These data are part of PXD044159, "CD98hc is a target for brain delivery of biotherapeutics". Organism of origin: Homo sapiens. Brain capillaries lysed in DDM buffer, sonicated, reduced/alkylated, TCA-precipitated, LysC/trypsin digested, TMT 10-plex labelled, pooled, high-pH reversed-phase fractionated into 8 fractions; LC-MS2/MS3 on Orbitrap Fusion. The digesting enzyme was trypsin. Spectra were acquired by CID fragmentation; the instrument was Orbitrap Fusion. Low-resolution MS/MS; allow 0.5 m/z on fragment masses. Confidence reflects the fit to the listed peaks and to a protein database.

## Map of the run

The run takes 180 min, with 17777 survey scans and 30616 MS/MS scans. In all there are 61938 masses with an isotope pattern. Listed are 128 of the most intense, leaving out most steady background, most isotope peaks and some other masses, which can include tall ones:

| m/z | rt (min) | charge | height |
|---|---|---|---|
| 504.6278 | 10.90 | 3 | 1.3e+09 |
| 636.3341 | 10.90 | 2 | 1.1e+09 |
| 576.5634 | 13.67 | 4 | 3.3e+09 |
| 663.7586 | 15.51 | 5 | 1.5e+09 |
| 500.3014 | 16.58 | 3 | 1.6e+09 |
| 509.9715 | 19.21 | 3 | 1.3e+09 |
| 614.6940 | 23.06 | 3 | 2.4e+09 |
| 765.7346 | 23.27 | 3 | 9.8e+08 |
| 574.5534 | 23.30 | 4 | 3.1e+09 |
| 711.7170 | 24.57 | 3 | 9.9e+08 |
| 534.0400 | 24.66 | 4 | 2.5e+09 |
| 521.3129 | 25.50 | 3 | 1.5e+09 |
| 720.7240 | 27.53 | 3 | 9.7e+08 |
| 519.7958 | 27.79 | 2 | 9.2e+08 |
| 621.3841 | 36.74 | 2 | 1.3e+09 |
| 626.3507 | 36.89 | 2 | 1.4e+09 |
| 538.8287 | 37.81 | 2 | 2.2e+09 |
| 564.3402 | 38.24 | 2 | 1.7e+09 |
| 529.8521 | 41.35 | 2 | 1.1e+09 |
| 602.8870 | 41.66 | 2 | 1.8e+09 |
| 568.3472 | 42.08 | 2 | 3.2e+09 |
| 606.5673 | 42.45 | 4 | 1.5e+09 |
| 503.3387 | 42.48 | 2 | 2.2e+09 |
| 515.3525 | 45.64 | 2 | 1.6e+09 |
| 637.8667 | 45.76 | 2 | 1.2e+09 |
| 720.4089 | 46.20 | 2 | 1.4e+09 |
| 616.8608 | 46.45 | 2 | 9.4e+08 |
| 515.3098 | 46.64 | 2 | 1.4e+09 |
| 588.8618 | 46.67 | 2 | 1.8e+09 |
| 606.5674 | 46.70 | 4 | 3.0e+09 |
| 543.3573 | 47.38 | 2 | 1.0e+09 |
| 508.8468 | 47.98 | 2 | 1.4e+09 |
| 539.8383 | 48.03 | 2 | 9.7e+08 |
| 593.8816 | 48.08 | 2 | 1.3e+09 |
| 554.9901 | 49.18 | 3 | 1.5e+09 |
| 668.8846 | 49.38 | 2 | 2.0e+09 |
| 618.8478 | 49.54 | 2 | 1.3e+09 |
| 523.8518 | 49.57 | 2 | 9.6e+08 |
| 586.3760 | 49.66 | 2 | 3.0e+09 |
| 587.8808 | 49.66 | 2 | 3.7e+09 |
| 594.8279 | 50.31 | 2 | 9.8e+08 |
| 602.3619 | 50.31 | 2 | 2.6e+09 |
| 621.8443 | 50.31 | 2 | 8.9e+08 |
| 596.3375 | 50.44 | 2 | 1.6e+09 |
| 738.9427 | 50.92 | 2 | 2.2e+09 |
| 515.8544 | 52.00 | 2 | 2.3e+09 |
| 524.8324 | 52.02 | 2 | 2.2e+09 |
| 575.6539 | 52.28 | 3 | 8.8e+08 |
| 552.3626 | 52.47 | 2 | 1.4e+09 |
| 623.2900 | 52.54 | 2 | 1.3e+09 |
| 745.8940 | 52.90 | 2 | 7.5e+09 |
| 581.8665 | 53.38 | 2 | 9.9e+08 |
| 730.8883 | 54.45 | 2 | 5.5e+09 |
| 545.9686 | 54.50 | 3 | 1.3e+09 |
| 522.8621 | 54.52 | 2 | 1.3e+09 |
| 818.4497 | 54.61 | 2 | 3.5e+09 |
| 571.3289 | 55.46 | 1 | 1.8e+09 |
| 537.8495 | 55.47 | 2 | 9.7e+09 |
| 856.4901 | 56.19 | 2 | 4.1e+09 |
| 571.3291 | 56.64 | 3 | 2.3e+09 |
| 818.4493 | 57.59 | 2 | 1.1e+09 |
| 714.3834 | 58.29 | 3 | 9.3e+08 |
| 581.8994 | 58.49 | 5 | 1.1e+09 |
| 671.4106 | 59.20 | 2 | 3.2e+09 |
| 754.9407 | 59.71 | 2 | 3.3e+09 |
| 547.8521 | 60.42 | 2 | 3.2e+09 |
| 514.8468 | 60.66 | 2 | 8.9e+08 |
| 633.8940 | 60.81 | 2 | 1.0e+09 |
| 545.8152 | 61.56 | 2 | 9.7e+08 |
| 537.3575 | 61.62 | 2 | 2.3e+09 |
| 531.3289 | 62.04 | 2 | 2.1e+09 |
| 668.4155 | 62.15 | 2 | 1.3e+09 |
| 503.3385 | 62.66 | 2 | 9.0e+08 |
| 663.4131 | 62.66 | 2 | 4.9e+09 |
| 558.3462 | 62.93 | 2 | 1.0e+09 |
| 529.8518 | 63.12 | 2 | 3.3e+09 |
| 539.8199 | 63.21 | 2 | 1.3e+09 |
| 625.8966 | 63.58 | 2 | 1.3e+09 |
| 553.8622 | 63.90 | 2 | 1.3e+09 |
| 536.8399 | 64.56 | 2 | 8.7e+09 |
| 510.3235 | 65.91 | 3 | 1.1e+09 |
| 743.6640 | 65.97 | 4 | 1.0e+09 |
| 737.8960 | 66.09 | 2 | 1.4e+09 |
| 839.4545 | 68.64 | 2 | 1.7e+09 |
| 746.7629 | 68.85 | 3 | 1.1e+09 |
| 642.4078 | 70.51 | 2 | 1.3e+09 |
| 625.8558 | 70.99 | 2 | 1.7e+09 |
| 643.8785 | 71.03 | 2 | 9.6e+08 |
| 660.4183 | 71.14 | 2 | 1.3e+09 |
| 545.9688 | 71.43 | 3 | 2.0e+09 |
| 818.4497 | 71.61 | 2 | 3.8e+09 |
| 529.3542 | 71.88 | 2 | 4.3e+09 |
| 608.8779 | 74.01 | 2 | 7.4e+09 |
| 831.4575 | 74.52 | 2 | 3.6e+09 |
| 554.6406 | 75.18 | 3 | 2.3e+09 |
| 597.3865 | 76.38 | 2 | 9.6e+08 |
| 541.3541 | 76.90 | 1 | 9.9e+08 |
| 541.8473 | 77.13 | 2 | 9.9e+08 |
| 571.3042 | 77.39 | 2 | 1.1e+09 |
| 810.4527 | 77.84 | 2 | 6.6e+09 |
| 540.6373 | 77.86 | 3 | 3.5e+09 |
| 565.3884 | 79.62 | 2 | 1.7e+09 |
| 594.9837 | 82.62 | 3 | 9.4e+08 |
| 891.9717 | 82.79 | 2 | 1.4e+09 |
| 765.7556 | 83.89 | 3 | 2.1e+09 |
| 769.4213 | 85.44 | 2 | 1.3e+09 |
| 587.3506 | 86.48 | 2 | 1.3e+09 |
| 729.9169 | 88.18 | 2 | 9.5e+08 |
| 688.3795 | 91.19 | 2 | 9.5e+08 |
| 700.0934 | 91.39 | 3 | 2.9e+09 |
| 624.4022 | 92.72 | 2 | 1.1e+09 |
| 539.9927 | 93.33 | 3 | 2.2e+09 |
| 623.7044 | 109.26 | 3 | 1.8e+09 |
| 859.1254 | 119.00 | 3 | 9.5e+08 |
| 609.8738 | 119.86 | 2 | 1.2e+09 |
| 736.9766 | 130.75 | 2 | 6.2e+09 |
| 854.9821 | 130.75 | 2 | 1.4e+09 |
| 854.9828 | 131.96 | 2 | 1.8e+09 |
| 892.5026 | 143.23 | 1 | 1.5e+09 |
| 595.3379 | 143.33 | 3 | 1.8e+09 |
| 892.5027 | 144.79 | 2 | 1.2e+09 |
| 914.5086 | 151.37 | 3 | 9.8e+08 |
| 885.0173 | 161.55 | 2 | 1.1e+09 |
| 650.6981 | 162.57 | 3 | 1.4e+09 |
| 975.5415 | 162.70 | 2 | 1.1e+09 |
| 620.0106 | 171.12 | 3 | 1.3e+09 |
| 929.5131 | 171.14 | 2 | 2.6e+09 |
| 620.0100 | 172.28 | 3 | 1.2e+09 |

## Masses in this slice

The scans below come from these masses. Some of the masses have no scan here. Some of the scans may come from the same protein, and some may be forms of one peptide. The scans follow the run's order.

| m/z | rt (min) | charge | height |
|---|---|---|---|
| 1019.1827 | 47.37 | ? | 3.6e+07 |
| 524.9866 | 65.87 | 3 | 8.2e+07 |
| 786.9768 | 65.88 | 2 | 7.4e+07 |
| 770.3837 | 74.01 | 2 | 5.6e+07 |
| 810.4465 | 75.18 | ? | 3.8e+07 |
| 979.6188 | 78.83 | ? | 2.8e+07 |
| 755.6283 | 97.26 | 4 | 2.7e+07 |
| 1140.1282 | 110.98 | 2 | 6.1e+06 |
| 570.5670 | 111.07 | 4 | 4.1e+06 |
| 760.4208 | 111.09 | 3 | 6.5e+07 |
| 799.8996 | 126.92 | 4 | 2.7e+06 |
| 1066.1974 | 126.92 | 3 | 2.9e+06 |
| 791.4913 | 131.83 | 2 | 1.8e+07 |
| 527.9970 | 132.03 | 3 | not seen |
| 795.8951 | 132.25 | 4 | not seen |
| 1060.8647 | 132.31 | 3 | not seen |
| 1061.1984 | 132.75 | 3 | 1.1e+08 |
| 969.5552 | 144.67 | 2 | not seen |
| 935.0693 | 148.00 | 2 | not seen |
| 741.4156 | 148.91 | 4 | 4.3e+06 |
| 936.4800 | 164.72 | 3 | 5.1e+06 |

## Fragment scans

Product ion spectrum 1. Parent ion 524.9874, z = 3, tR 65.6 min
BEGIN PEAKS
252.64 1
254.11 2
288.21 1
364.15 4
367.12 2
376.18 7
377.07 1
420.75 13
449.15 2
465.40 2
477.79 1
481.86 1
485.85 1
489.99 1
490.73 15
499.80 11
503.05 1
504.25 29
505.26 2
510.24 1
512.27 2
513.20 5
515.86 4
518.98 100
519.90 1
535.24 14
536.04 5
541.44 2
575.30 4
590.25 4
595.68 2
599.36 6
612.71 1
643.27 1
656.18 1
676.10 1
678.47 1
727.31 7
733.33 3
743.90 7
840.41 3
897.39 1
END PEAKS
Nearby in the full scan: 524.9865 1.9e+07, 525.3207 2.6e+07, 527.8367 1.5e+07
Top candidate: [TMT6plex]-LAQNALGTAQK[TMT6plex]
Posterior probability: 99%
Alternative assignments: none
Assignments:
BEGIN PEAKS
252.64 1 <unknown>
254.11 2 <unknown>
288.21 1 <unknown>
364.15 4 <b5++>
367.12 2 <unknown>
376.18 7 <y1+>
377.07 1 <y1+ isotope>
420.75 13 <b6++>
449.15 2 <b7++>
465.40 2 <unknown>
477.79 1 <unknown>
481.86 1 <unknown>
485.85 1 <unknown>
489.99 1 <unknown>
490.73 15 <b8-H2O++>
499.80 11 <b8++>
503.05 1 <unknown>
504.25 29 <y2+>
505.26 2 <y2+ isotope>
510.24 1 <unknown>
512.27 2 <unknown>
513.20 5 <unknown>
515.86 4 <unknown>
518.98 100 <p-H2O+++>
519.90 1 <unknown>
535.24 14 <b9++>
536.04 5 <unknown>
541.44 2 <unknown>
575.30 4 <y3+>
590.25 4 <b10-H2O++>
595.68 2 <unknown>
599.36 6 <b10++>
612.71 1 <unknown>
643.27 1 <unknown>
656.18 1 <unknown>
676.10 1 <unknown>
678.47 1 <unknown>
727.31 7 <b5+>
733.33 3 <y5+>
743.90 7 <unknown>
840.41 3 <b6+>
897.39 1 <unknown>
END PEAKS

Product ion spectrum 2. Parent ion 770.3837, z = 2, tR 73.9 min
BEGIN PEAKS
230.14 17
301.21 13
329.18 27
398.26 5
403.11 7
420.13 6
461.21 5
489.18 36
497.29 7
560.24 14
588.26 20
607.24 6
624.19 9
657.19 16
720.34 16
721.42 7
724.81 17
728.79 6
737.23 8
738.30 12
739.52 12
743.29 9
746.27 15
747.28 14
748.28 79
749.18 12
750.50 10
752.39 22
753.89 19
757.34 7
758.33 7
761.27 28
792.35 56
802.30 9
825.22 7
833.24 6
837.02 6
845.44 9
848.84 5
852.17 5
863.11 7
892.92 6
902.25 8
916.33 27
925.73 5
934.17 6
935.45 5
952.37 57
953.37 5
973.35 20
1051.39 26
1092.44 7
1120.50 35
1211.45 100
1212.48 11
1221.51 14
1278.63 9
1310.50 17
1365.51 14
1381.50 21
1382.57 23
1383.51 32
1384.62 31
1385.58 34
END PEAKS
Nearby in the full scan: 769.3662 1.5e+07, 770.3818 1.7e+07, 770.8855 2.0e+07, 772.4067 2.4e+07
Top candidate: [TMT6plex]-VC[Carbamidomethyl]VC[Carbamidomethyl]PAGFTGSR
Posterior probability: 99%
Alternative assignments: none
Assignments:
BEGIN PEAKS
230.14 17 <unknown>
301.21 13 <a1+>
329.18 27 <b1+>
398.26 5 <unknown>
403.11 7 <y4-NH3+>
420.13 6 <y4+>
461.21 5 <a2+>
489.18 36 <b2+>
497.29 7 <unknown>
560.24 14 <a3+>
588.26 20 <b3+>
607.24 6 <y6-NH3+>
624.19 9 <y6+>
657.19 16 <unknown>
720.34 16 <a4+>
721.42 7 <unknown>
724.81 17 <unknown>
728.79 6 <unknown>
737.23 8 <unknown>
738.30 12 <unknown>
739.52 12 <unknown>
743.29 9 <unknown>
746.27 15 <unknown>
747.28 14 <unknown>
748.28 79 <b4+>
749.18 12 <b4+ isotope>
750.50 10 <unknown>
752.39 22 <unknown>
753.89 19 <unknown>
757.34 7 <unknown>
758.33 7 <unknown>
761.27 28 <p-H2O++>
792.35 56 <y8+>
802.30 9 <unknown>
825.22 7 <unknown>
833.24 6 <unknown>
837.02 6 <unknown>
845.44 9 <b5+>
848.84 5 <unknown>
852.17 5 <unknown>
863.11 7 <unknown>
892.92 6 <unknown>
902.25 8 <unknown>
916.33 27 <b6+>
925.73 5 <unknown>
934.17 6 <unknown>
935.45 5 <y9-NH3+>
952.37 57 <y9+>
953.37 5 <y9+ isotope>
973.35 20 <b7+>
1051.39 26 <y10+>
1092.44 7 <a8+>
1120.50 35 <b8+>
1211.45 100 <y11+>
1212.48 11 <y11+ isotope>
1221.51 14 <b9+>
1278.63 9 <b10+>
1310.50 17 <unknown>
1365.51 14 <b11+>
1381.50 21 <unknown>
1382.57 23 <unknown>
1383.51 32 <unknown>
1384.62 31 <unknown>
1385.58 34 <unknown>
END PEAKS

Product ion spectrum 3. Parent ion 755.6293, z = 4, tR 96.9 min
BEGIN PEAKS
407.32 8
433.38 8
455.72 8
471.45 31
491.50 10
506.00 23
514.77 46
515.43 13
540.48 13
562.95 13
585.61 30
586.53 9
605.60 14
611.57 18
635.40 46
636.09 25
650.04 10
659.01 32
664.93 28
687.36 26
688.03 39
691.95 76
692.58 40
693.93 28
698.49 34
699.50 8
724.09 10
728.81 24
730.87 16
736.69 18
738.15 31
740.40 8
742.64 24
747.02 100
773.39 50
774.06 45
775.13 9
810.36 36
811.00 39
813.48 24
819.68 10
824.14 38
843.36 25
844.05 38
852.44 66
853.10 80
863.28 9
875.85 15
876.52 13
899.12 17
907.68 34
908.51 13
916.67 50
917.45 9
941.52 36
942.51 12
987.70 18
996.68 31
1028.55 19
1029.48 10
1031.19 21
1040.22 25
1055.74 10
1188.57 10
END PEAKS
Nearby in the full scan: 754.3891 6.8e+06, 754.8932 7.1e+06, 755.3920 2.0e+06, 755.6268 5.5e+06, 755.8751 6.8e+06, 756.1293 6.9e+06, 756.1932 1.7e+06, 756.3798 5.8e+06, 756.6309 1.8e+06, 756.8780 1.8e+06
Top candidate: [TMT6plex]-IQNLDQSC[Carbamidomethyl]QGTYIC[Carbamidomethyl]QAHGPWGK[TMT6plex]
Posterior probability: 99%
Alternative assignments: none
Assignments:
BEGIN PEAKS
407.32 8 <unknown>
433.38 8 <y2+>
455.72 8 <unknown>
471.45 31 <b2+>
491.50 10 <y7++>
506.00 23 <unknown>
514.77 46 <unknown>
515.43 13 <unknown>
540.48 13 <unknown>
562.95 13 <unknown>
585.61 30 <unknown>
586.53 9 <unknown>
605.60 14 <unknown>
611.57 18 <y14+++>
635.40 46 <y9++>
636.09 25 <unknown>
650.04 10 <unknown>
659.01 32 <unknown>
664.93 28 <y15+++>
687.36 26 <unknown>
688.03 39 <unknown>
691.95 76 <y10++>
692.58 40 <unknown>
693.93 28 <y16+++>
698.49 34 <b4+>
699.50 8 <b4+ isotope>
724.09 10 <unknown>
728.81 24 <unknown>
730.87 16 <unknown>
736.69 18 <y17+++>
738.15 31 <b11++>
740.40 8 <unknown>
742.64 24 <unknown>
747.02 100 <unknown>
773.39 50 <y5+ or y11++>
774.06 45 <unknown>
775.13 9 <unknown>
810.36 36 <unknown>
811.00 39 <unknown>
813.48 24 <b5+>
819.68 10 <b12++>
824.14 38 <y12++>
843.36 25 <unknown>
844.05 38 <unknown>
852.44 66 <y13++>
853.10 80 <unknown>
863.28 9 <unknown>
875.85 15 <b13++>
876.52 13 <unknown>
899.12 17 <unknown>
907.68 34 <unknown>
908.51 13 <unknown>
916.67 50 <y14++>
917.45 9 <unknown>
941.52 36 <b6+>
942.51 12 <b6+ isotope>
987.70 18 <unknown>
996.68 31 <y15++>
1028.55 19 <b7+>
1029.48 10 <b7+ isotope>
1031.19 21 <unknown>
1040.22 25 <y16++>
1055.74 10 <b16++>
1188.57 10 <b8+>
END PEAKS

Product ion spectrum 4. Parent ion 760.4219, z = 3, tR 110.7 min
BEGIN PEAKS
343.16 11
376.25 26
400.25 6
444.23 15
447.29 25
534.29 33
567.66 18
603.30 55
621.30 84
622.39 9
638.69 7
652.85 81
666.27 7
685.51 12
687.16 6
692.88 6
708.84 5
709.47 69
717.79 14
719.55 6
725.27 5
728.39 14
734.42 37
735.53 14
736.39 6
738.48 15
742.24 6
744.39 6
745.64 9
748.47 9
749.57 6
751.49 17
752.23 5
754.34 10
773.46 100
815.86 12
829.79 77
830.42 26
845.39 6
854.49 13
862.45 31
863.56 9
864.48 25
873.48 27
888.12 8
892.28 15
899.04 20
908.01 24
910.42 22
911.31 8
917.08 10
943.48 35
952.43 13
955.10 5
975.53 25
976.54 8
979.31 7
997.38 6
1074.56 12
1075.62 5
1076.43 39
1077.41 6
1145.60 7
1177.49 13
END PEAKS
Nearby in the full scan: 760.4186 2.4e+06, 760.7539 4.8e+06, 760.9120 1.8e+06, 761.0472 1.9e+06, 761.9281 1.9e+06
Top candidate: [TMT6plex]-TYGLMDSHAVLQISSAK[TMT6plex]
Posterior probability: 99%
Alternative assignments: none
Assignments:
BEGIN PEAKS
343.16 11 <unknown>
376.25 26 <y1+>
400.25 6 <unknown>
444.23 15 <unknown>
447.29 25 <y2+>
534.29 33 <y3+>
567.66 18 <b8++>
603.30 55 <b9++>
621.30 84 <y4+>
622.39 9 <y4+ isotope>
638.69 7 <unknown>
652.85 81 <b10++>
666.27 7 <unknown>
685.51 12 <y11++>
687.16 6 <unknown>
692.88 6 <unknown>
708.84 5 <unknown>
709.47 69 <b11++>
717.79 14 <unknown>
719.55 6 <unknown>
725.27 5 <unknown>
728.39 14 <unknown>
734.42 37 <y5+>
735.53 14 <y5+ isotope>
736.39 6 <unknown>
738.48 15 <unknown>
742.24 6 <unknown>
744.39 6 <unknown>
745.64 9 <unknown>
748.47 9 <unknown>
749.57 6 <unknown>
751.49 17 <unknown>
752.23 5 <unknown>
754.34 10 <p-H2O+++>
773.46 100 <b12++>
815.86 12 <unknown>
829.79 77 <b13++>
830.42 26 <unknown>
845.39 6 <y6-NH3+>
854.49 13 <unknown>
862.45 31 <y6+>
863.56 9 <y6+ isotope>
864.48 25 <unknown>
873.48 27 <b14++>
888.12 8 <unknown>
892.28 15 <unknown>
899.04 20 <unknown>
908.01 24 <b15-H2O++>
910.42 22 <b6+>
911.31 8 <b6+ isotope>
917.08 10 <b15++>
943.48 35 <b16-H2O++>
952.43 13 <b16++>
955.10 5 <unknown>
975.53 25 <y7+>
976.54 8 <y7+ isotope>
979.31 7 <unknown>
997.38 6 <b7+>
1074.56 12 <y8+>
1075.62 5 <y8+ isotope>
1076.43 39 <unknown>
1077.41 6 <unknown>
1145.60 7 <y9+>
1177.49 13 <unknown>
END PEAKS

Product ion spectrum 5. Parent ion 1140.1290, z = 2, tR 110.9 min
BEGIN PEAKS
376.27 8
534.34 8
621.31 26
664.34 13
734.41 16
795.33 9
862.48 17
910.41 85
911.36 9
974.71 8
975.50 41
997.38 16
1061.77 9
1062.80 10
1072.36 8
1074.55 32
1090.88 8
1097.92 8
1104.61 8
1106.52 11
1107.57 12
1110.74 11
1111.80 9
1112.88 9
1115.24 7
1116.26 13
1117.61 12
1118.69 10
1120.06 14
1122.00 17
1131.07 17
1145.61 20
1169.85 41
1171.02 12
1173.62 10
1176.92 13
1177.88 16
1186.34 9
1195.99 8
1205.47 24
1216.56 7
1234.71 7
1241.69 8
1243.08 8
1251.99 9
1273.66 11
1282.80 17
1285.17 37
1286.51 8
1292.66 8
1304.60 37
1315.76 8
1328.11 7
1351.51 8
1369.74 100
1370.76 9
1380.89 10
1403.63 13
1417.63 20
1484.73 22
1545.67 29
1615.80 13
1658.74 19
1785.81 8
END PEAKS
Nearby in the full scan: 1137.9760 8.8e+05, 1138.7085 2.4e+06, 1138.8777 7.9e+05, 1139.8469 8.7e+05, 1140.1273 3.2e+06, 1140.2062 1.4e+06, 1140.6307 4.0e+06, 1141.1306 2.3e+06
The same neutral mass as scan 4, in a different charge state and at about the same time. Recurring here: that scan's y1+, y3+, y4+, y5+, y6+, y7+, y8+ and y9+.
Top candidate: [TMT6plex]-TYGLMDSHAVLQISSAK[TMT6plex]
Posterior probability: 99%
Alternative assignments: none
Assignments:
BEGIN PEAKS
376.27 8 <y1+>
534.34 8 <y3+>
621.31 26 <y4+>
664.34 13 <b4+>
734.41 16 <y5+>
795.33 9 <b5+>
862.48 17 <y6+>
910.41 85 <b6+>
911.36 9 <b6+ isotope>
974.71 8 <unknown>
975.50 41 <y7+>
997.38 16 <b7+>
1061.77 9 <unknown>
1062.80 10 <unknown>
1072.36 8 <unknown>
1074.55 32 <y8+>
1090.88 8 <unknown>
1097.92 8 <unknown>
1104.61 8 <unknown>
1106.52 11 <unknown>
1107.57 12 <unknown>
1110.74 11 <unknown>
1111.80 9 <unknown>
1112.88 9 <unknown>
1115.24 7 <unknown>
1116.26 13 <unknown>
1117.61 12 <unknown>
1118.69 10 <unknown>
1120.06 14 <unknown>
1122.00 17 <unknown>
1131.07 17 <p-H2O++>
1145.61 20 <y9+>
1169.85 41 <unknown>
1171.02 12 <unknown>
1173.62 10 <unknown>
1176.92 13 <unknown>
1177.88 16 <unknown>
1186.34 9 <unknown>
1195.99 8 <unknown>
1205.47 24 <b9+>
1216.56 7 <unknown>
1234.71 7 <unknown>
1241.69 8 <unknown>
1243.08 8 <unknown>
1251.99 9 <unknown>
1273.66 11 <unknown>
1282.80 17 <y10+>
1285.17 37 <unknown>
1286.51 8 <b10-H2O+>
1292.66 8 <unknown>
1304.60 37 <b10+>
1315.76 8 <unknown>
1328.11 7 <unknown>
1351.51 8 <unknown>
1369.74 100 <y11+>
1370.76 9 <y11+ isotope>
1380.89 10 <unknown>
1403.63 13 <unknown>
1417.63 20 <b11+>
1484.73 22 <y12+>
1545.67 29 <b12+>
1615.80 13 <y13+>
1658.74 19 <b13+>
1785.81 8 <y15+>
END PEAKS

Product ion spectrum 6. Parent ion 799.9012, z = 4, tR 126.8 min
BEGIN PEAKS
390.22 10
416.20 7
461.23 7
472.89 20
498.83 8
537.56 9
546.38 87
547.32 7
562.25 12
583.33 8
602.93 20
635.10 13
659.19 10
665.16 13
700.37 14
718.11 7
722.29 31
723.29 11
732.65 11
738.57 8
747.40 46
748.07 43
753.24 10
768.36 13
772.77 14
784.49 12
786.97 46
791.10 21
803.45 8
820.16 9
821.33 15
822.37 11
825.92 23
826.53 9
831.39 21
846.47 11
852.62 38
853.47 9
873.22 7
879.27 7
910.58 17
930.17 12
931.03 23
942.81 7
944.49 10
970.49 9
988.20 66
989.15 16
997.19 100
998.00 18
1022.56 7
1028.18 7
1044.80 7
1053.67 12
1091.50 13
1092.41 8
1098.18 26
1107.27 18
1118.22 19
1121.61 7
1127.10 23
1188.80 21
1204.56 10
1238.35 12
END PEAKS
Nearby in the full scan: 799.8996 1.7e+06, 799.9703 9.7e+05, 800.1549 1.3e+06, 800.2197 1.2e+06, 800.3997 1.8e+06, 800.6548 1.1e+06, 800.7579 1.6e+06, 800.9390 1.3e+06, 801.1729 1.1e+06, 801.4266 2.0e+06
Top candidate: [TMT6plex]-LENNMLM[Oxidation]LPSVRPQDAGTYVC[Carbamidomethyl]TATNR
Posterior probability: 99%
Alternative assignments: none
Assignments:
BEGIN PEAKS
390.22 10 <y3+>
416.20 7 <b5++>
461.23 7 <y4+>
472.89 20 <unknown>
498.83 8 <unknown>
537.56 9 <unknown>
546.38 87 <b7++>
547.32 7 <unknown>
562.25 12 <y5+>
583.33 8 <unknown>
602.93 20 <unknown>
635.10 13 <unknown>
659.19 10 <unknown>
665.16 13 <y18+++ or y12++>
700.37 14 <b4+>
718.11 7 <unknown>
722.29 31 <y6+>
723.29 11 <y6+ isotope>
732.65 11 <unknown>
738.57 8 <unknown>
747.40 46 <unknown>
748.07 43 <unknown>
753.24 10 <unknown>
768.36 13 <unknown>
772.77 14 <unknown>
784.49 12 <unknown>
786.97 46 <unknown>
791.10 21 <unknown>
803.45 8 <y7-H2O+ or a5+>
820.16 9 <unknown>
821.33 15 <y7+>
822.37 11 <unknown>
825.92 23 <unknown>
826.53 9 <unknown>
831.39 21 <b5+>
846.47 11 <unknown>
852.62 38 <unknown>
853.47 9 <unknown>
873.22 7 <unknown>
879.27 7 <unknown>
910.58 17 <unknown>
930.17 12 <unknown>
931.03 23 <unknown>
942.81 7 <unknown>
944.49 10 <b6+>
970.49 9 <unknown>
988.20 66 <unknown>
989.15 16 <unknown>
997.19 100 <y18++>
998.00 18 <unknown>
1022.56 7 <unknown>
1028.18 7 <b16++>
1044.80 7 <unknown>
1053.67 12 <y19++>
1091.50 13 <b7+>
1092.41 8 <b7+ isotope>
1098.18 26 <b18-H2O++>
1107.27 18 <b18++>
1118.22 19 <unknown>
1121.61 7 <unknown>
1127.10 23 <y20++>
1188.80 21 <b19++>
1204.56 10 <b8+>
1238.35 12 <b20++>
END PEAKS

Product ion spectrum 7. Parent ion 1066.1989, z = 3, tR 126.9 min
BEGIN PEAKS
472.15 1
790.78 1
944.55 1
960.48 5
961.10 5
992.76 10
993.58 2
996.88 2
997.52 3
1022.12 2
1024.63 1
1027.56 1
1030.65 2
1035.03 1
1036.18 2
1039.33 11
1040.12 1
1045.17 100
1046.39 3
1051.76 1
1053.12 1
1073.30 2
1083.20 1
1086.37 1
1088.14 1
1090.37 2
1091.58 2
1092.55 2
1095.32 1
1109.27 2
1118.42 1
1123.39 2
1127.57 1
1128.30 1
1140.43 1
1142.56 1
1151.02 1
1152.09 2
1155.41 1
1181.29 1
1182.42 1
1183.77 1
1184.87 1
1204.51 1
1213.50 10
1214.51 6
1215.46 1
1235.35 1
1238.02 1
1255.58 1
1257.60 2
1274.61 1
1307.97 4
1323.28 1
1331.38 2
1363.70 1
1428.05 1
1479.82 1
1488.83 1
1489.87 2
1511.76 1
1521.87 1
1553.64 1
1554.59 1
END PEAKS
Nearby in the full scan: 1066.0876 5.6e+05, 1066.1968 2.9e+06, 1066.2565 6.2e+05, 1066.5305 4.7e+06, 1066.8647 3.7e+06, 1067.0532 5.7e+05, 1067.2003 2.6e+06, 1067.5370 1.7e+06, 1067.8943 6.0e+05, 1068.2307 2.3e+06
Top candidate: [TMT6plex]-LENNMLM[Oxidation]LPSVRPQDAGTYVC[Carbamidomethyl]TATNR
Posterior probability: 50%
Alternative assignments: [TMT6plex]-LENNM[Oxidation]LMLPSVRPQDAGTYVC[Carbamidomethyl]TATNR 35%
Positional isomers that this scan does not fully resolve.
Assignments under the best match:
BEGIN PEAKS
472.15 1 <unknown>
790.78 1 <unknown>
944.55 1 <unknown>
960.48 5 <unknown>
961.10 5 <unknown>
992.76 10 <b15++>
993.58 2 <unknown>
996.88 2 <unknown>
997.52 3 <unknown>
1022.12 2 <unknown>
1024.63 1 <unknown>
1027.56 1 <unknown>
1030.65 2 <unknown>
1035.03 1 <unknown>
1036.18 2 <unknown>
1039.33 11 <unknown>
1040.12 1 <unknown>
1045.17 100 <unknown>
1046.39 3 <unknown>
1051.76 1 <unknown>
1053.12 1 <unknown>
1073.30 2 <unknown>
1083.20 1 <unknown>
1086.37 1 <unknown>
1088.14 1 <unknown>
1090.37 2 <unknown>
1091.58 2 <unknown>
1092.55 2 <unknown>
1095.32 1 <unknown>
1109.27 2 <unknown>
1118.42 1 <unknown>
1123.39 2 <unknown>
1127.57 1 <unknown>
1128.30 1 <unknown>
1140.43 1 <unknown>
1142.56 1 <unknown>
1151.02 1 <unknown>
1152.09 2 <unknown>
1155.41 1 <unknown>
1181.29 1 <unknown>
1182.42 1 <unknown>
1183.77 1 <unknown>
1184.87 1 <unknown>
1204.51 1 <unknown>
1213.50 10 <y11+>
1214.51 6 <y11+ isotope>
1215.46 1 <unknown>
1235.35 1 <unknown>
1238.02 1 <unknown>
1255.58 1 <unknown>
1257.60 2 <unknown>
1274.61 1 <unknown>
1307.97 4 <unknown>
1323.28 1 <unknown>
1331.38 2 <unknown>
1363.70 1 <unknown>
1428.05 1 <unknown>
1479.82 1 <unknown>
1488.83 1 <unknown>
1489.87 2 <unknown>
1511.76 1 <unknown>
1521.87 1 <unknown>
1553.64 1 <unknown>
1554.59 1 <unknown>
END PEAKS

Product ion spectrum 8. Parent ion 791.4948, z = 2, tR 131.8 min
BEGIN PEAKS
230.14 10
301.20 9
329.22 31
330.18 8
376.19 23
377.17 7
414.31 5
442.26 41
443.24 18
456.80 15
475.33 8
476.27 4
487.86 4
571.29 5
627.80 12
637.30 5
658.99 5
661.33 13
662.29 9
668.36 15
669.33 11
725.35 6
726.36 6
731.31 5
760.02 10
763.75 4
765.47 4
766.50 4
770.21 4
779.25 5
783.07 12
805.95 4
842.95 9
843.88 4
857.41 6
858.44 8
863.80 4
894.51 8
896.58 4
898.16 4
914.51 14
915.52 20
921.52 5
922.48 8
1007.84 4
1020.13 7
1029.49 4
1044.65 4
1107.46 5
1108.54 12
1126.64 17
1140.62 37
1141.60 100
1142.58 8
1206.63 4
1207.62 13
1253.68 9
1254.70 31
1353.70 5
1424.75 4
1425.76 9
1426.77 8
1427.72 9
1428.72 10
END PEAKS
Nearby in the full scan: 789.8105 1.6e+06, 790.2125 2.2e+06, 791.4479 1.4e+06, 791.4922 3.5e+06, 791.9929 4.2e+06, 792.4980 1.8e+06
Top candidate: [TMT6plex]-VLPEGPVWVK[TMT6plex]
Posterior probability: 99%
Alternative assignments: none
Assignments:
BEGIN PEAKS
230.14 10 <unknown>
301.20 9 <a1+>
329.22 31 <b1+>
330.18 8 <unknown>
376.19 23 <y1+>
377.17 7 <y1+ isotope>
414.31 5 <a2+>
442.26 41 <b2+>
443.24 18 <unknown>
456.80 15 <unknown>
475.33 8 <y2+>
476.27 4 <unknown>
487.86 4 <unknown>
571.29 5 <unknown>
627.80 12 <y9++>
637.30 5 <unknown>
658.99 5 <unknown>
661.33 13 <y3+>
662.29 9 <unknown>
668.36 15 <b4+>
669.33 11 <unknown>
725.35 6 <b5+>
726.36 6 <unknown>
731.31 5 <unknown>
760.02 10 <unknown>
763.75 4 <unknown>
765.47 4 <unknown>
766.50 4 <unknown>
770.21 4 <unknown>
779.25 5 <unknown>
783.07 12 <unknown>
805.95 4 <unknown>
842.95 9 <unknown>
843.88 4 <unknown>
857.41 6 <y5+>
858.44 8 <unknown>
863.80 4 <unknown>
894.51 8 <unknown>
896.58 4 <y6-H2O+>
898.16 4 <unknown>
914.51 14 <y6+>
915.52 20 <unknown>
921.52 5 <b7+>
922.48 8 <unknown>
1007.84 4 <unknown>
1020.13 7 <unknown>
1029.49 4 <unknown>
1044.65 4 <unknown>
1107.46 5 <b8+>
1108.54 12 <unknown>
1126.64 17 <unknown>
1140.62 37 <y8+>
1141.60 100 <unknown>
1142.58 8 <unknown>
1206.63 4 <b9+>
1207.62 13 <unknown>
1253.68 9 <y9+>
1254.70 31 <unknown>
1353.70 5 <unknown>
1424.75 4 <unknown>
1425.76 9 <unknown>
1426.77 8 <unknown>
1427.72 9 <unknown>
1428.72 10 <unknown>
END PEAKS

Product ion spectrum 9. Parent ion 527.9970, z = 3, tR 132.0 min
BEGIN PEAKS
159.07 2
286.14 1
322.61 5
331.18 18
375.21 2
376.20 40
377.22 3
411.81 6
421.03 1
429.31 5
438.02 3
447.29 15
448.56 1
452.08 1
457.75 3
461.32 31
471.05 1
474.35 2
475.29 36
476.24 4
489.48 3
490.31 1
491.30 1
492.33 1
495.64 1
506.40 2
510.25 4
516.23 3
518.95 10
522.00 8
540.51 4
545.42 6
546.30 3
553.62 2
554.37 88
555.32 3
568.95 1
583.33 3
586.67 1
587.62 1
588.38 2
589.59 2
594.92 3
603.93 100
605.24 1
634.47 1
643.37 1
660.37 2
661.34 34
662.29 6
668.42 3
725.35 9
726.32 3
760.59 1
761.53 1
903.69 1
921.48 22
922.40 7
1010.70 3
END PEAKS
Same neutral mass as scan 8, in a different charge state and at about the same time. The peaks in common include that scan's b4+, b5+, b7+, y1+, y2+ and y3+.
Top candidate: [TMT6plex]-VLPEGPVWVK[TMT6plex]
Posterior probability: 99%
Alternative assignments: none
Assignments:
BEGIN PEAKS
159.07 2 <Imm-W>
286.14 1 <unknown>
322.61 5 <unknown>
331.18 18 <y3++>
375.21 2 <unknown>
376.20 40 <y1+>
377.22 3 <y1+ isotope>
411.81 6 <b6++>
421.03 1 <unknown>
429.31 5 <y5++>
438.02 3 <unknown>
447.29 15 <unknown>
448.56 1 <unknown>
452.08 1 <unknown>
457.75 3 <y6++>
461.32 31 <b7++>
471.05 1 <unknown>
474.35 2 <unknown>
475.29 36 <y2+>
476.24 4 <y2+ isotope>
489.48 3 <unknown>
490.31 1 <unknown>
491.30 1 <unknown>
492.33 1 <unknown>
495.64 1 <unknown>
506.40 2 <unknown>
510.25 4 <unknown>
516.23 3 <unknown>
518.95 10 <unknown>
522.00 8 <unknown>
540.51 4 <unknown>
545.42 6 <b8-H2O++>
546.30 3 <unknown>
553.62 2 <unknown>
554.37 88 <b8++>
555.32 3 <unknown>
568.95 1 <unknown>
583.33 3 <unknown>
586.67 1 <unknown>
587.62 1 <unknown>
588.38 2 <unknown>
589.59 2 <unknown>
594.92 3 <b9-H2O++>
603.93 100 <b9++>
605.24 1 <unknown>
634.47 1 <unknown>
643.37 1 <unknown>
660.37 2 <unknown>
661.34 34 <y3+>
662.29 6 <y3+ isotope>
668.42 3 <b4+>
725.35 9 <b5+>
726.32 3 <b5+ isotope>
760.59 1 <unknown>
761.53 1 <unknown>
903.69 1 <unknown>
921.48 22 <b7+>
922.40 7 <b7+ isotope>
1010.70 3 <unknown>
END PEAKS

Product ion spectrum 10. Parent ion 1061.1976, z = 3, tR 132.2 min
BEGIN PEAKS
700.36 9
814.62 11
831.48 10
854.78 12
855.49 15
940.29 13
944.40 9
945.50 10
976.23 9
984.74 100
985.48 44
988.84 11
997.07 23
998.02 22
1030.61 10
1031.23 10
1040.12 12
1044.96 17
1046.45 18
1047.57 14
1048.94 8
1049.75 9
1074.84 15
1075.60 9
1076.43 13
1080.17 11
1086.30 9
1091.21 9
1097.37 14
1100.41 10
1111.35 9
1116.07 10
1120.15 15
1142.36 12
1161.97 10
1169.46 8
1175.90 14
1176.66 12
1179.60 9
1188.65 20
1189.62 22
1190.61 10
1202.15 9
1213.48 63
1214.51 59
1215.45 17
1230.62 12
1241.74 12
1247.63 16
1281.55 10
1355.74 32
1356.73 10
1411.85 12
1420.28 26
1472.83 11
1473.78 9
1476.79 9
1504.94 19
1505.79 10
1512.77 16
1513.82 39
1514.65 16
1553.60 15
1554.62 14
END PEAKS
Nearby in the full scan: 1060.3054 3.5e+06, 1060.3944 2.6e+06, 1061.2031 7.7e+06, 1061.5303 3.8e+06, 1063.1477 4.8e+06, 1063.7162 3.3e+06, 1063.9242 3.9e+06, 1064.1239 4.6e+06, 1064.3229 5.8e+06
Top candidate: [TMT6plex]-LENNMLMLPSVRPQDAGTYVC[Carbamidomethyl]TATN[Deamidated]R
Posterior probability: 40%
Alternative assignments: [TMT6plex]-LENNMLMLPSVRPQDAGTYVC[Carbamidomethyl]TATNR via the M+1 peak 20%; [TMT6plex]-LENNMLMLPSVRPQ[Deamidated]DAGTYVC[Carbamidomethyl]TATNR 10%
Assignments under the best match:
BEGIN PEAKS
700.36 9 <b4+>
814.62 11 <b12++>
831.48 10 <b5+>
854.78 12 <unknown>
855.49 15 <unknown>
940.29 13 <unknown>
944.40 9 <b6+>
945.50 10 <unknown>
976.23 9 <unknown>
984.74 100 <b15++>
985.48 44 <y8+>
988.84 11 <unknown>
997.07 23 <unknown>
998.02 22 <unknown>
1030.61 10 <unknown>
1031.23 10 <unknown>
1040.12 12 <unknown>
1044.96 17 <unknown>
1046.45 18 <unknown>
1047.57 14 <unknown>
1048.94 8 <unknown>
1049.75 9 <unknown>
1074.84 15 <unknown>
1075.60 9 <unknown>
1076.43 13 <unknown>
1080.17 11 <unknown>
1086.30 9 <y9+>
1091.21 9 <unknown>
1097.37 14 <unknown>
1100.41 10 <unknown>
1111.35 9 <unknown>
1116.07 10 <unknown>
1120.15 15 <unknown>
1142.36 12 <unknown>
1161.97 10 <unknown>
1169.46 8 <unknown>
1175.90 14 <unknown>
1176.66 12 <unknown>
1179.60 9 <unknown>
1188.65 20 <b8+>
1189.62 22 <unknown>
1190.61 10 <unknown>
1202.15 9 <unknown>
1213.48 63 <unknown>
1214.51 59 <unknown>
1215.45 17 <unknown>
1230.62 12 <unknown>
1241.74 12 <y22++>
1247.63 16 <unknown>
1281.55 10 <unknown>
1355.74 32 <y24++>
1356.73 10 <unknown>
1411.85 12 <unknown>
1420.28 26 <y25++>
1472.83 11 <unknown>
1473.78 9 <unknown>
1476.79 9 <unknown>
1504.94 19 <unknown>
1505.79 10 <unknown>
1512.77 16 <unknown>
1513.82 39 <unknown>
1514.65 16 <unknown>
1553.60 15 <unknown>
1554.62 14 <unknown>
END PEAKS

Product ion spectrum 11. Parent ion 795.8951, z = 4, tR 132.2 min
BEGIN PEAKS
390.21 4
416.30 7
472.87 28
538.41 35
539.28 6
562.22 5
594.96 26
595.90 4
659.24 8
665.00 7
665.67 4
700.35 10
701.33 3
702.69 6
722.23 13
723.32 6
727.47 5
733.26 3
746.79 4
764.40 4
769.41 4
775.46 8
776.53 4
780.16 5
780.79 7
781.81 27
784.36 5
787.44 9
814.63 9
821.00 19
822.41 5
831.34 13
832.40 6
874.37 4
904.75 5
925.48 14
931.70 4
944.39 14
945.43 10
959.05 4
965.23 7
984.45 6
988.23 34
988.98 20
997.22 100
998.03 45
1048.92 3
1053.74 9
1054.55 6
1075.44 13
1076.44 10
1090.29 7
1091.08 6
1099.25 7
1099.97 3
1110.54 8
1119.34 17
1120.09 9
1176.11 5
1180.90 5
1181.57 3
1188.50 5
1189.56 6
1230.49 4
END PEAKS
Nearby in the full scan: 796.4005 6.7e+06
Against scan 6, this peptide measures about 16.02 Da lighter. Recurring here: scan 6's b4+, b5+, b6+, y3+, y5+, y6+, y18++ and y19++. Moved by the same mass, divided by the ion's charge: that scan's b7+ to 1075.44, b7++ to 538.41, b8+ to 1188.50, y20++ to 1119.34.
Top candidate: [TMT6plex]-LENNMLMLPSVRPQDAGTYVC[Carbamidomethyl]TATNR
Posterior probability: 90%
Alternative assignments: none
Assignments:
BEGIN PEAKS
390.21 4 <y3+>
416.30 7 <unknown>
472.87 28 <b6++>
538.41 35 <b7++>
539.28 6 <unknown>
562.22 5 <y5+>
594.96 26 <b8++>
595.90 4 <unknown>
659.24 8 <unknown>
665.00 7 <unknown>
665.67 4 <unknown>
700.35 10 <b4+>
701.33 3 <b4+ isotope>
702.69 6 <unknown>
722.23 13 <y6+>
723.32 6 <y6+ isotope>
727.47 5 <unknown>
733.26 3 <unknown>
746.79 4 <unknown>
764.40 4 <unknown>
769.41 4 <unknown>
775.46 8 <unknown>
776.53 4 <unknown>
780.16 5 <unknown>
780.79 7 <unknown>
781.81 27 <unknown>
784.36 5 <unknown>
787.44 9 <unknown>
814.63 9 <b12++>
821.00 19 <unknown>
822.41 5 <unknown>
831.34 13 <b5+>
832.40 6 <b5+ isotope>
874.37 4 <unknown>
904.75 5 <y16++>
925.48 14 <unknown>
931.70 4 <unknown>
944.39 14 <b6+>
945.43 10 <b6+ isotope>
959.05 4 <unknown>
965.23 7 <unknown>
984.45 6 <unknown>
988.23 34 <unknown>
988.98 20 <unknown>
997.22 100 <y18++>
998.03 45 <unknown>
1048.92 3 <unknown>
1053.74 9 <y19++>
1054.55 6 <unknown>
1075.44 13 <b7+>
1076.44 10 <b7+ isotope>
1090.29 7 <unknown>
1091.08 6 <unknown>
1099.25 7 <unknown>
1099.97 3 <unknown>
1110.54 8 <unknown>
1119.34 17 <y20++>
1120.09 9 <unknown>
1176.11 5 <unknown>
1180.90 5 <unknown>
1181.57 3 <unknown>
1188.50 5 <b8+>
1189.56 6 <unknown>
1230.49 4 <unknown>
END PEAKS

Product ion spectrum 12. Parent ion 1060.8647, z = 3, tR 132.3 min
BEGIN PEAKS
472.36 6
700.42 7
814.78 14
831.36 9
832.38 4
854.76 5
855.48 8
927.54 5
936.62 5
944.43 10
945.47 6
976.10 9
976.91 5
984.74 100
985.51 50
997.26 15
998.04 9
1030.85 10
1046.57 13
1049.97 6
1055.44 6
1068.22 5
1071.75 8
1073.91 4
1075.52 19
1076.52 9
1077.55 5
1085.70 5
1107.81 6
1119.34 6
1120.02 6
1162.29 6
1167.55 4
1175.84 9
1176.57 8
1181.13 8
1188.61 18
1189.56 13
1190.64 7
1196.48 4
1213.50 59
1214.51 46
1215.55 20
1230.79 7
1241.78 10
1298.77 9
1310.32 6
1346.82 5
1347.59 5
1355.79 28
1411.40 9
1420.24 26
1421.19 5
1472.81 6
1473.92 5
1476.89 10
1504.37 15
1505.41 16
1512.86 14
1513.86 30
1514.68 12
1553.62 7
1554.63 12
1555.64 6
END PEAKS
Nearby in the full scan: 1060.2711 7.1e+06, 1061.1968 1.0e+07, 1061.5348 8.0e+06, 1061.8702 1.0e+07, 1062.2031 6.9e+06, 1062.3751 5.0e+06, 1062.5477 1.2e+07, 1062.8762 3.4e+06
Same neutral mass as scan 11, at another charge and at about the same time. The peaks in common include that scan's b4+, b5+, b6+, b7+, b8+ and y18++.
Top candidate: [TMT6plex]-LENNMLMLPSVRPQDAGTYVC[Carbamidomethyl]TATNR
Posterior probability: 90%
Alternative assignments: none
Assignments:
BEGIN PEAKS
472.36 6 <b2+>
700.42 7 <b4+>
814.78 14 <unknown>
831.36 9 <b5+>
832.38 4 <b5+ isotope>
854.76 5 <unknown>
855.48 8 <y15++>
927.54 5 <unknown>
936.62 5 <unknown>
944.43 10 <b6+>
945.47 6 <b6+ isotope>
976.10 9 <unknown>
976.91 5 <unknown>
984.74 100 <b15++>
985.51 50 <unknown>
997.26 15 <y18++>
998.04 9 <unknown>
1030.85 10 <unknown>
1046.57 13 <unknown>
1049.97 6 <unknown>
1055.44 6 <unknown>
1068.22 5 <unknown>
1071.75 8 <unknown>
1073.91 4 <unknown>
1075.52 19 <b7+>
1076.52 9 <b7+ isotope>
1077.55 5 <unknown>
1085.70 5 <unknown>
1107.81 6 <unknown>
1119.34 6 <unknown>
1120.02 6 <unknown>
1162.29 6 <unknown>
1167.55 4 <unknown>
1175.84 9 <y21++>
1176.57 8 <unknown>
1181.13 8 <unknown>
1188.61 18 <b8+>
1189.56 13 <b8+ isotope>
1190.64 7 <unknown>
1196.48 4 <y11-NH3+>
1213.50 59 <y11+>
1214.51 46 <y11+ isotope>
1215.55 20 <unknown>
1230.79 7 <unknown>
1241.78 10 <unknown>
1298.77 9 <unknown>
1310.32 6 <b21++>
1346.82 5 <unknown>
1347.59 5 <unknown>
1355.79 28 <unknown>
1411.40 9 <unknown>
1420.24 26 <unknown>
1421.19 5 <unknown>
1472.81 6 <unknown>
1473.92 5 <unknown>
1476.89 10 <unknown>
1504.37 15 <unknown>
1505.41 16 <unknown>
1512.86 14 <unknown>
1513.86 30 <unknown>
1514.68 12 <unknown>
1553.62 7 <y14+>
1554.63 12 <unknown>
1555.64 6 <unknown>
END PEAKS

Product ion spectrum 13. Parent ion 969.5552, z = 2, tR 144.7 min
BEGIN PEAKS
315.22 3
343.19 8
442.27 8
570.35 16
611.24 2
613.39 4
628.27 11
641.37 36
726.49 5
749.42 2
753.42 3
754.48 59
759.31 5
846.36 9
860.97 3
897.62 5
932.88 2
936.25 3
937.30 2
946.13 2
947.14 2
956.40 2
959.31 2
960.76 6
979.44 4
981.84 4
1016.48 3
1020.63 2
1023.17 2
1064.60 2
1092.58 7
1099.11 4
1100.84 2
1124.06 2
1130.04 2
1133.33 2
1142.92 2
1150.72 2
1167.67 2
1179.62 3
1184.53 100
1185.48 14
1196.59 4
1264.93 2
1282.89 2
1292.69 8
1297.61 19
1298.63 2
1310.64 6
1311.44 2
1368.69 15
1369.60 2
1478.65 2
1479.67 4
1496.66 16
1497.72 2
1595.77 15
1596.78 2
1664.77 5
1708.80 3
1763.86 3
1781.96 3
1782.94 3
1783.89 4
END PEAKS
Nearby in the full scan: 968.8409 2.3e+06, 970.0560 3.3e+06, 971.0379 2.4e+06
Top candidate: [TMT6plex]-LVQALPQISMPQEVR
Posterior probability: 99%
Alternative assignments: none
Assignments:
BEGIN PEAKS
315.22 3 <a1+>
343.19 8 <b1+>
442.27 8 <b2+>
570.35 16 <b3+>
611.24 2 <y5-NH3+>
613.39 4 <a4+>
628.27 11 <y5+>
641.37 36 <b4+>
726.49 5 <a5+>
749.42 2 <unknown>
753.42 3 <unknown>
754.48 59 <b5+>
759.31 5 <y6+>
846.36 9 <y7+>
860.97 3 <unknown>
897.62 5 <unknown>
932.88 2 <unknown>
936.25 3 <unknown>
937.30 2 <unknown>
946.13 2 <unknown>
947.14 2 <unknown>
956.40 2 <unknown>
959.31 2 <unknown>
960.76 6 <unknown>
979.44 4 <b7+>
981.84 4 <unknown>
1016.48 3 <unknown>
1020.63 2 <unknown>
1023.17 2 <unknown>
1064.60 2 <a8+>
1092.58 7 <b8+>
1099.11 4 <unknown>
1100.84 2 <unknown>
1124.06 2 <unknown>
1130.04 2 <unknown>
1133.33 2 <unknown>
1142.92 2 <unknown>
1150.72 2 <unknown>
1167.67 2 <unknown>
1179.62 3 <b9+>
1184.53 100 <y10+>
1185.48 14 <y10+ isotope>
1196.59 4 <unknown>
1264.93 2 <unknown>
1282.89 2 <unknown>
1292.69 8 <b10-H2O+>
1297.61 19 <y11+>
1298.63 2 <y11+ isotope>
1310.64 6 <b10+>
1311.44 2 <b10+ isotope>
1368.69 15 <y12+>
1369.60 2 <y12+ isotope>
1478.65 2 <y13-H2O+>
1479.67 4 <y13-NH3+>
1496.66 16 <y13+>
1497.72 2 <y13+ isotope>
1595.77 15 <y14+>
1596.78 2 <y14+ isotope>
1664.77 5 <b13+>
1708.80 3 <unknown>
1763.86 3 <b14+>
1781.96 3 <unknown>
1782.94 3 <unknown>
1783.89 4 <unknown>
END PEAKS

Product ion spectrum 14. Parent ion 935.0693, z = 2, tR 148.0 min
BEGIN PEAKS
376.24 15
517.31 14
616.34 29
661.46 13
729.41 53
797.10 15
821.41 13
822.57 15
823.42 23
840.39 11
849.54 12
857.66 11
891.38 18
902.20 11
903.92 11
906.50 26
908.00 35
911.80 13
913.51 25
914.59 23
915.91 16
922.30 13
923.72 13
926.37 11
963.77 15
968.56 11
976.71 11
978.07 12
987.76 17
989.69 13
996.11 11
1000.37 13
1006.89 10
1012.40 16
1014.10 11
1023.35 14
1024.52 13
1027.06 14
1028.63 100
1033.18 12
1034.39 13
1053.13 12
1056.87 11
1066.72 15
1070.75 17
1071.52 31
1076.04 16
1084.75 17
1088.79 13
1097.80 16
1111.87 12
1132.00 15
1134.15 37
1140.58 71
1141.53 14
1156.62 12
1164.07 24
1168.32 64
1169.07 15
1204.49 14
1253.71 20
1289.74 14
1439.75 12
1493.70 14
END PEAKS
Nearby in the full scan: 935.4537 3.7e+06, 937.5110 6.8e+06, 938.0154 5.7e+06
Against scan 8, this peptide measures about 287.15 Da heavier. Recurring here: that scan's y1+, y3+, y8+ and y9+. Moved by the same mass: that scan's b1+ to 616.34 (b4+ here), b2+ to 729.41 (b5+ here), b5+ to 1012.40 (b8+ here), b9+ to 1493.70 (b12+ here).
Top candidate: [TMT6plex]-TVSVLPEGPVWVK[TMT6plex]
Posterior probability: 99%
Alternative assignments: none
Assignments:
BEGIN PEAKS
376.24 15 <y1+>
517.31 14 <b3+>
616.34 29 <b4+>
661.46 13 <y3+>
729.41 53 <b5+>
797.10 15 <unknown>
821.41 13 <unknown>
822.57 15 <unknown>
823.42 23 <unknown>
840.39 11 <unknown>
849.54 12 <unknown>
857.66 11 <unknown>
891.38 18 <unknown>
902.20 11 <unknown>
903.92 11 <unknown>
906.50 26 <unknown>
908.00 35 <unknown>
911.80 13 <unknown>
913.51 25 <unknown>
914.59 23 <unknown>
915.91 16 <unknown>
922.30 13 <unknown>
923.72 13 <unknown>
926.37 11 <unknown>
963.77 15 <unknown>
968.56 11 <unknown>
976.71 11 <unknown>
978.07 12 <unknown>
987.76 17 <unknown>
989.69 13 <unknown>
996.11 11 <unknown>
1000.37 13 <unknown>
1006.89 10 <unknown>
1012.40 16 <b8+>
1014.10 11 <unknown>
1023.35 14 <unknown>
1024.52 13 <unknown>
1027.06 14 <unknown>
1028.63 100 <unknown>
1033.18 12 <unknown>
1034.39 13 <unknown>
1053.13 12 <unknown>
1056.87 11 <unknown>
1066.72 15 <unknown>
1070.75 17 <unknown>
1071.52 31 <unknown>
1076.04 16 <unknown>
1084.75 17 <unknown>
1088.79 13 <unknown>
1097.80 16 <unknown>
1111.87 12 <unknown>
1132.00 15 <unknown>
1134.15 37 <unknown>
1140.58 71 <y8+>
1141.53 14 <y8+ isotope>
1156.62 12 <unknown>
1164.07 24 <unknown>
1168.32 64 <unknown>
1169.07 15 <unknown>
1204.49 14 <unknown>
1253.71 20 <y9+>
1289.74 14 <unknown>
1439.75 12 <y11+>
1493.70 14 <b12+>
END PEAKS

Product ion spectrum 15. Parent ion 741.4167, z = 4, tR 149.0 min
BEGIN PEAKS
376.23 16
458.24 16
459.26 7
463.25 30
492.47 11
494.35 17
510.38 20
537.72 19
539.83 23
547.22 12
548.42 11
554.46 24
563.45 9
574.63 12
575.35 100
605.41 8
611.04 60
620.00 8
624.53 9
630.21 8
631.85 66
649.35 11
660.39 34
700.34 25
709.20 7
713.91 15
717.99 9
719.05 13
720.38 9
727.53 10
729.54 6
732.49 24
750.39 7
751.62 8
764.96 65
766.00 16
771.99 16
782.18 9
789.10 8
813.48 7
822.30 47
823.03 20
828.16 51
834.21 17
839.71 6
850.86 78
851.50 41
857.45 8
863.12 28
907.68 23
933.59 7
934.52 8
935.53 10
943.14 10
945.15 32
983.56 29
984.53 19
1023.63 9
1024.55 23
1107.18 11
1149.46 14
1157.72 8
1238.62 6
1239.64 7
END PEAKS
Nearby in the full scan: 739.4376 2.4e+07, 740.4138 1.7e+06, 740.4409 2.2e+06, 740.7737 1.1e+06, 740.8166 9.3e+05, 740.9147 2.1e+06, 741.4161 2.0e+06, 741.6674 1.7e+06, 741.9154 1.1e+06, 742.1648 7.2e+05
Top candidate: [TMT6plex]-AVEFEC[Carbamidomethyl]LALGDPK[TMT6plex]PQVTWSK[TMT6plex]
Posterior probability: 99%
Alternative assignments: none
Assignments:
BEGIN PEAKS
376.23 16 <y1+>
458.24 16 <unknown>
459.26 7 <unknown>
463.25 30 <y2+>
492.47 11 <unknown>
494.35 17 <unknown>
510.38 20 <unknown>
537.72 19 <unknown>
539.83 23 <unknown>
547.22 12 <unknown>
548.42 11 <unknown>
554.46 24 <unknown>
563.45 9 <unknown>
574.63 12 <unknown>
575.35 100 <b8++>
605.41 8 <y12+++>
611.04 60 <unknown>
620.00 8 <unknown>
624.53 9 <unknown>
630.21 8 <unknown>
631.85 66 <b9++>
649.35 11 <y3+>
660.39 34 <b10++>
700.34 25 <unknown>
709.20 7 <unknown>
713.91 15 <unknown>
717.99 9 <b11++>
719.05 13 <unknown>
720.38 9 <y15+++>
727.53 10 <unknown>
729.54 6 <unknown>
732.49 24 <y4-H2O+>
750.39 7 <y4+>
751.62 8 <unknown>
764.96 65 <y9++>
766.00 16 <unknown>
771.99 16 <unknown>
782.18 9 <unknown>
789.10 8 <unknown>
813.48 7 <y10-H2O++>
822.30 47 <y10++>
823.03 20 <unknown>
828.16 51 <unknown>
834.21 17 <unknown>
839.71 6 <unknown>
850.86 78 <y11++>
851.50 41 <unknown>
857.45 8 <unknown>
863.12 28 <unknown>
907.68 23 <y12++>
933.59 7 <unknown>
934.52 8 <unknown>
935.53 10 <unknown>
943.14 10 <y13++>
945.15 32 <b13++>
983.56 29 <unknown>
984.53 19 <unknown>
1023.63 9 <unknown>
1024.55 23 <unknown>
1107.18 11 <b16++>
1149.46 14 <b8+>
1157.72 8 <b17++>
1238.62 6 <unknown>
1239.64 7 <unknown>
END PEAKS

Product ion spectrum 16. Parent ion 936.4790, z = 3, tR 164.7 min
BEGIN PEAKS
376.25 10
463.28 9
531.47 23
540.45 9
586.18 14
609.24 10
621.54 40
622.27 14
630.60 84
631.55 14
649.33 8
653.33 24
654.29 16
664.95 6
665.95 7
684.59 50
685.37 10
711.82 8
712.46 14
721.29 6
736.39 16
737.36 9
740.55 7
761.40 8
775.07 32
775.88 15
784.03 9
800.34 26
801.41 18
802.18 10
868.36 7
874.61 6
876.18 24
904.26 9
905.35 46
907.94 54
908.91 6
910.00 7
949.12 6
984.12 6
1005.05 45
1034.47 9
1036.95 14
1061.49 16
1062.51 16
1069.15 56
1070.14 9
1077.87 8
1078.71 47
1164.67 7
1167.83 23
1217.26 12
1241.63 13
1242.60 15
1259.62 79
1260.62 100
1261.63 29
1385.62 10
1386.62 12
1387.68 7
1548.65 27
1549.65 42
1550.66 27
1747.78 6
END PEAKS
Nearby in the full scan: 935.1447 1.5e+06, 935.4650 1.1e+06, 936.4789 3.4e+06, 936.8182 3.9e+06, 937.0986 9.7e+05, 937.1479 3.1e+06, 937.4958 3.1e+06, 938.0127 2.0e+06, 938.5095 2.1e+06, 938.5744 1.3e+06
Top candidate: VPAGSAAVFPC[Carbamidomethyl]IASGYPTPDISWSK[TMT6plex]
Posterior probability: 99%
Alternative assignments: none
Assignments:
BEGIN PEAKS
376.25 10 <y1+>
463.28 9 <y2+>
531.47 23 <y7++>
540.45 9 <unknown>
586.18 14 <b12++>
609.24 10 <unknown>
621.54 40 <b13++>
622.27 14 <unknown>
630.60 84 <y9++>
631.55 14 <unknown>
649.33 8 <y3+>
653.33 24 <b8+>
654.29 16 <unknown>
664.95 6 <b14++>
665.95 7 <unknown>
684.59 50 <b15-H2O++>
685.37 10 <unknown>
711.82 8 <y10++>
712.46 14 <unknown>
721.29 6 <unknown>
736.39 16 <y4+>
737.36 9 <y4+ isotope>
740.55 7 <y11++>
761.40 8 <unknown>
775.07 32 <b16++>
775.88 15 <unknown>
784.03 9 <y12++>
800.34 26 <b9+>
801.41 18 <b9+ isotope>
802.18 10 <unknown>
868.36 7 <unknown>
874.61 6 <unknown>
876.18 24 <y14++>
904.26 9 <unknown>
905.35 46 <unknown>
907.94 54 <unknown>
908.91 6 <unknown>
910.00 7 <unknown>
949.12 6 <unknown>
984.12 6 <unknown>
1005.05 45 <unknown>
1034.47 9 <unknown>
1036.95 14 <b21++>
1061.49 16 <y7+>
1062.51 16 <unknown>
1069.15 56 <y17-H2O++>
1070.14 9 <unknown>
1077.87 8 <y17++>
1078.71 47 <unknown>
1164.67 7 <unknown>
1167.83 23 <unknown>
1217.26 12 <unknown>
1241.63 13 <b13+ or y9-H2O+>
1242.60 15 <y9-NH3+ or y21++>
1259.62 79 <y9+>
1260.62 100 <unknown>
1261.63 29 <unknown>
1385.62 10 <b15+>
1386.62 12 <unknown>
1387.68 7 <unknown>
1548.65 27 <b16+>
1549.65 42 <unknown>
1550.66 27 <unknown>
1747.78 6 <unknown>
END PEAKS

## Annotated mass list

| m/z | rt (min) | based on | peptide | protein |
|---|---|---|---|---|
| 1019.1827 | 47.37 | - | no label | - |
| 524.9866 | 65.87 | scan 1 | [TMT6plex]-LAQNALGTAQK[TMT6plex] | HSPG2 |
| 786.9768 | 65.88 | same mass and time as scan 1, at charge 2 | [TMT6plex]-LAQNALGTAQK[TMT6plex] | HSPG2 |
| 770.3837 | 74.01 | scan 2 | [TMT6plex]-VC[Carbamidomethyl]VC[Carbamidomethyl]PAGFTGSR | HSPG2 |
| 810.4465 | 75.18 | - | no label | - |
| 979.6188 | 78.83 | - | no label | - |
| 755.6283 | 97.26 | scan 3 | [TMT6plex]-IQNLDQSC[Carbamidomethyl]QGTYIC[Carbamidomethyl]QAHGPWGK[TMT6plex] | HSPG2 |
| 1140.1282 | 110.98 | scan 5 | [TMT6plex]-TYGLMDSHAVLQISSAK[TMT6plex] | HSPG2 |
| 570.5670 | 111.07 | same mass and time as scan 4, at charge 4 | [TMT6plex]-TYGLMDSHAVLQISSAK[TMT6plex] | HSPG2 |
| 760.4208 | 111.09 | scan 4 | [TMT6plex]-TYGLMDSHAVLQISSAK[TMT6plex] | HSPG2 |
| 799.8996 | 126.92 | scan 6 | [TMT6plex]-LENNMLM[Oxidation]LPSVRPQDAGTYVC[Carbamidomethyl]TATNR | HSPG2 |
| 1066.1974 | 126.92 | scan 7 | [TMT6plex]-LENNMLM[Oxidation]LPSVRPQDAGTYVC[Carbamidomethyl]TATNR (site uncertain) | HSPG2 |
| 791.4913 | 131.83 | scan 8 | [TMT6plex]-VLPEGPVWVK[TMT6plex] | HSPG2 |
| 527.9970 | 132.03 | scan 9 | [TMT6plex]-VLPEGPVWVK[TMT6plex] | HSPG2 |
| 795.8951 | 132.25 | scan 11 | [TMT6plex]-LENNMLMLPSVRPQDAGTYVC[Carbamidomethyl]TATNR | HSPG2 |
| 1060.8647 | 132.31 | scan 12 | [TMT6plex]-LENNMLMLPSVRPQDAGTYVC[Carbamidomethyl]TATNR | HSPG2 |
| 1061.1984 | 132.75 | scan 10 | [TMT6plex]-LENNMLMLPSVRPQDAGTYVC[Carbamidomethyl]TATN[Deamidated]R (only a guess) | HSPG2, if the peptide is right |
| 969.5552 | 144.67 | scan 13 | [TMT6plex]-LVQALPQISMPQEVR | HSPG2 |
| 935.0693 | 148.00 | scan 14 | [TMT6plex]-TVSVLPEGPVWVK[TMT6plex] | HSPG2 |
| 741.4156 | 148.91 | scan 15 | [TMT6plex]-AVEFEC[Carbamidomethyl]LALGDPK[TMT6plex]PQVTWSK[TMT6plex] | HSPG2 |
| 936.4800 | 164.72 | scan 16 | VPAGSAAVFPC[Carbamidomethyl]IASGYPTPDISWSK[TMT6plex] | HSPG2 |

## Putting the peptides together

- Scans 1, 2, 3, 4, 5, 6, 7, 8, 9, 11, 12, 13, 14, 15 and 16: 10 peptides of Basement membrane-specific heparan sulfate proteoglycan core protein (HSPG2, P98160). These scans cover residues 3113-3125, 3160-3176, 3186-3196, 3453-3474, 3505-3524, 3571-3610, 3621-3646 and 3868-3879 of its 4391 residues. Scan 10 may belong here too.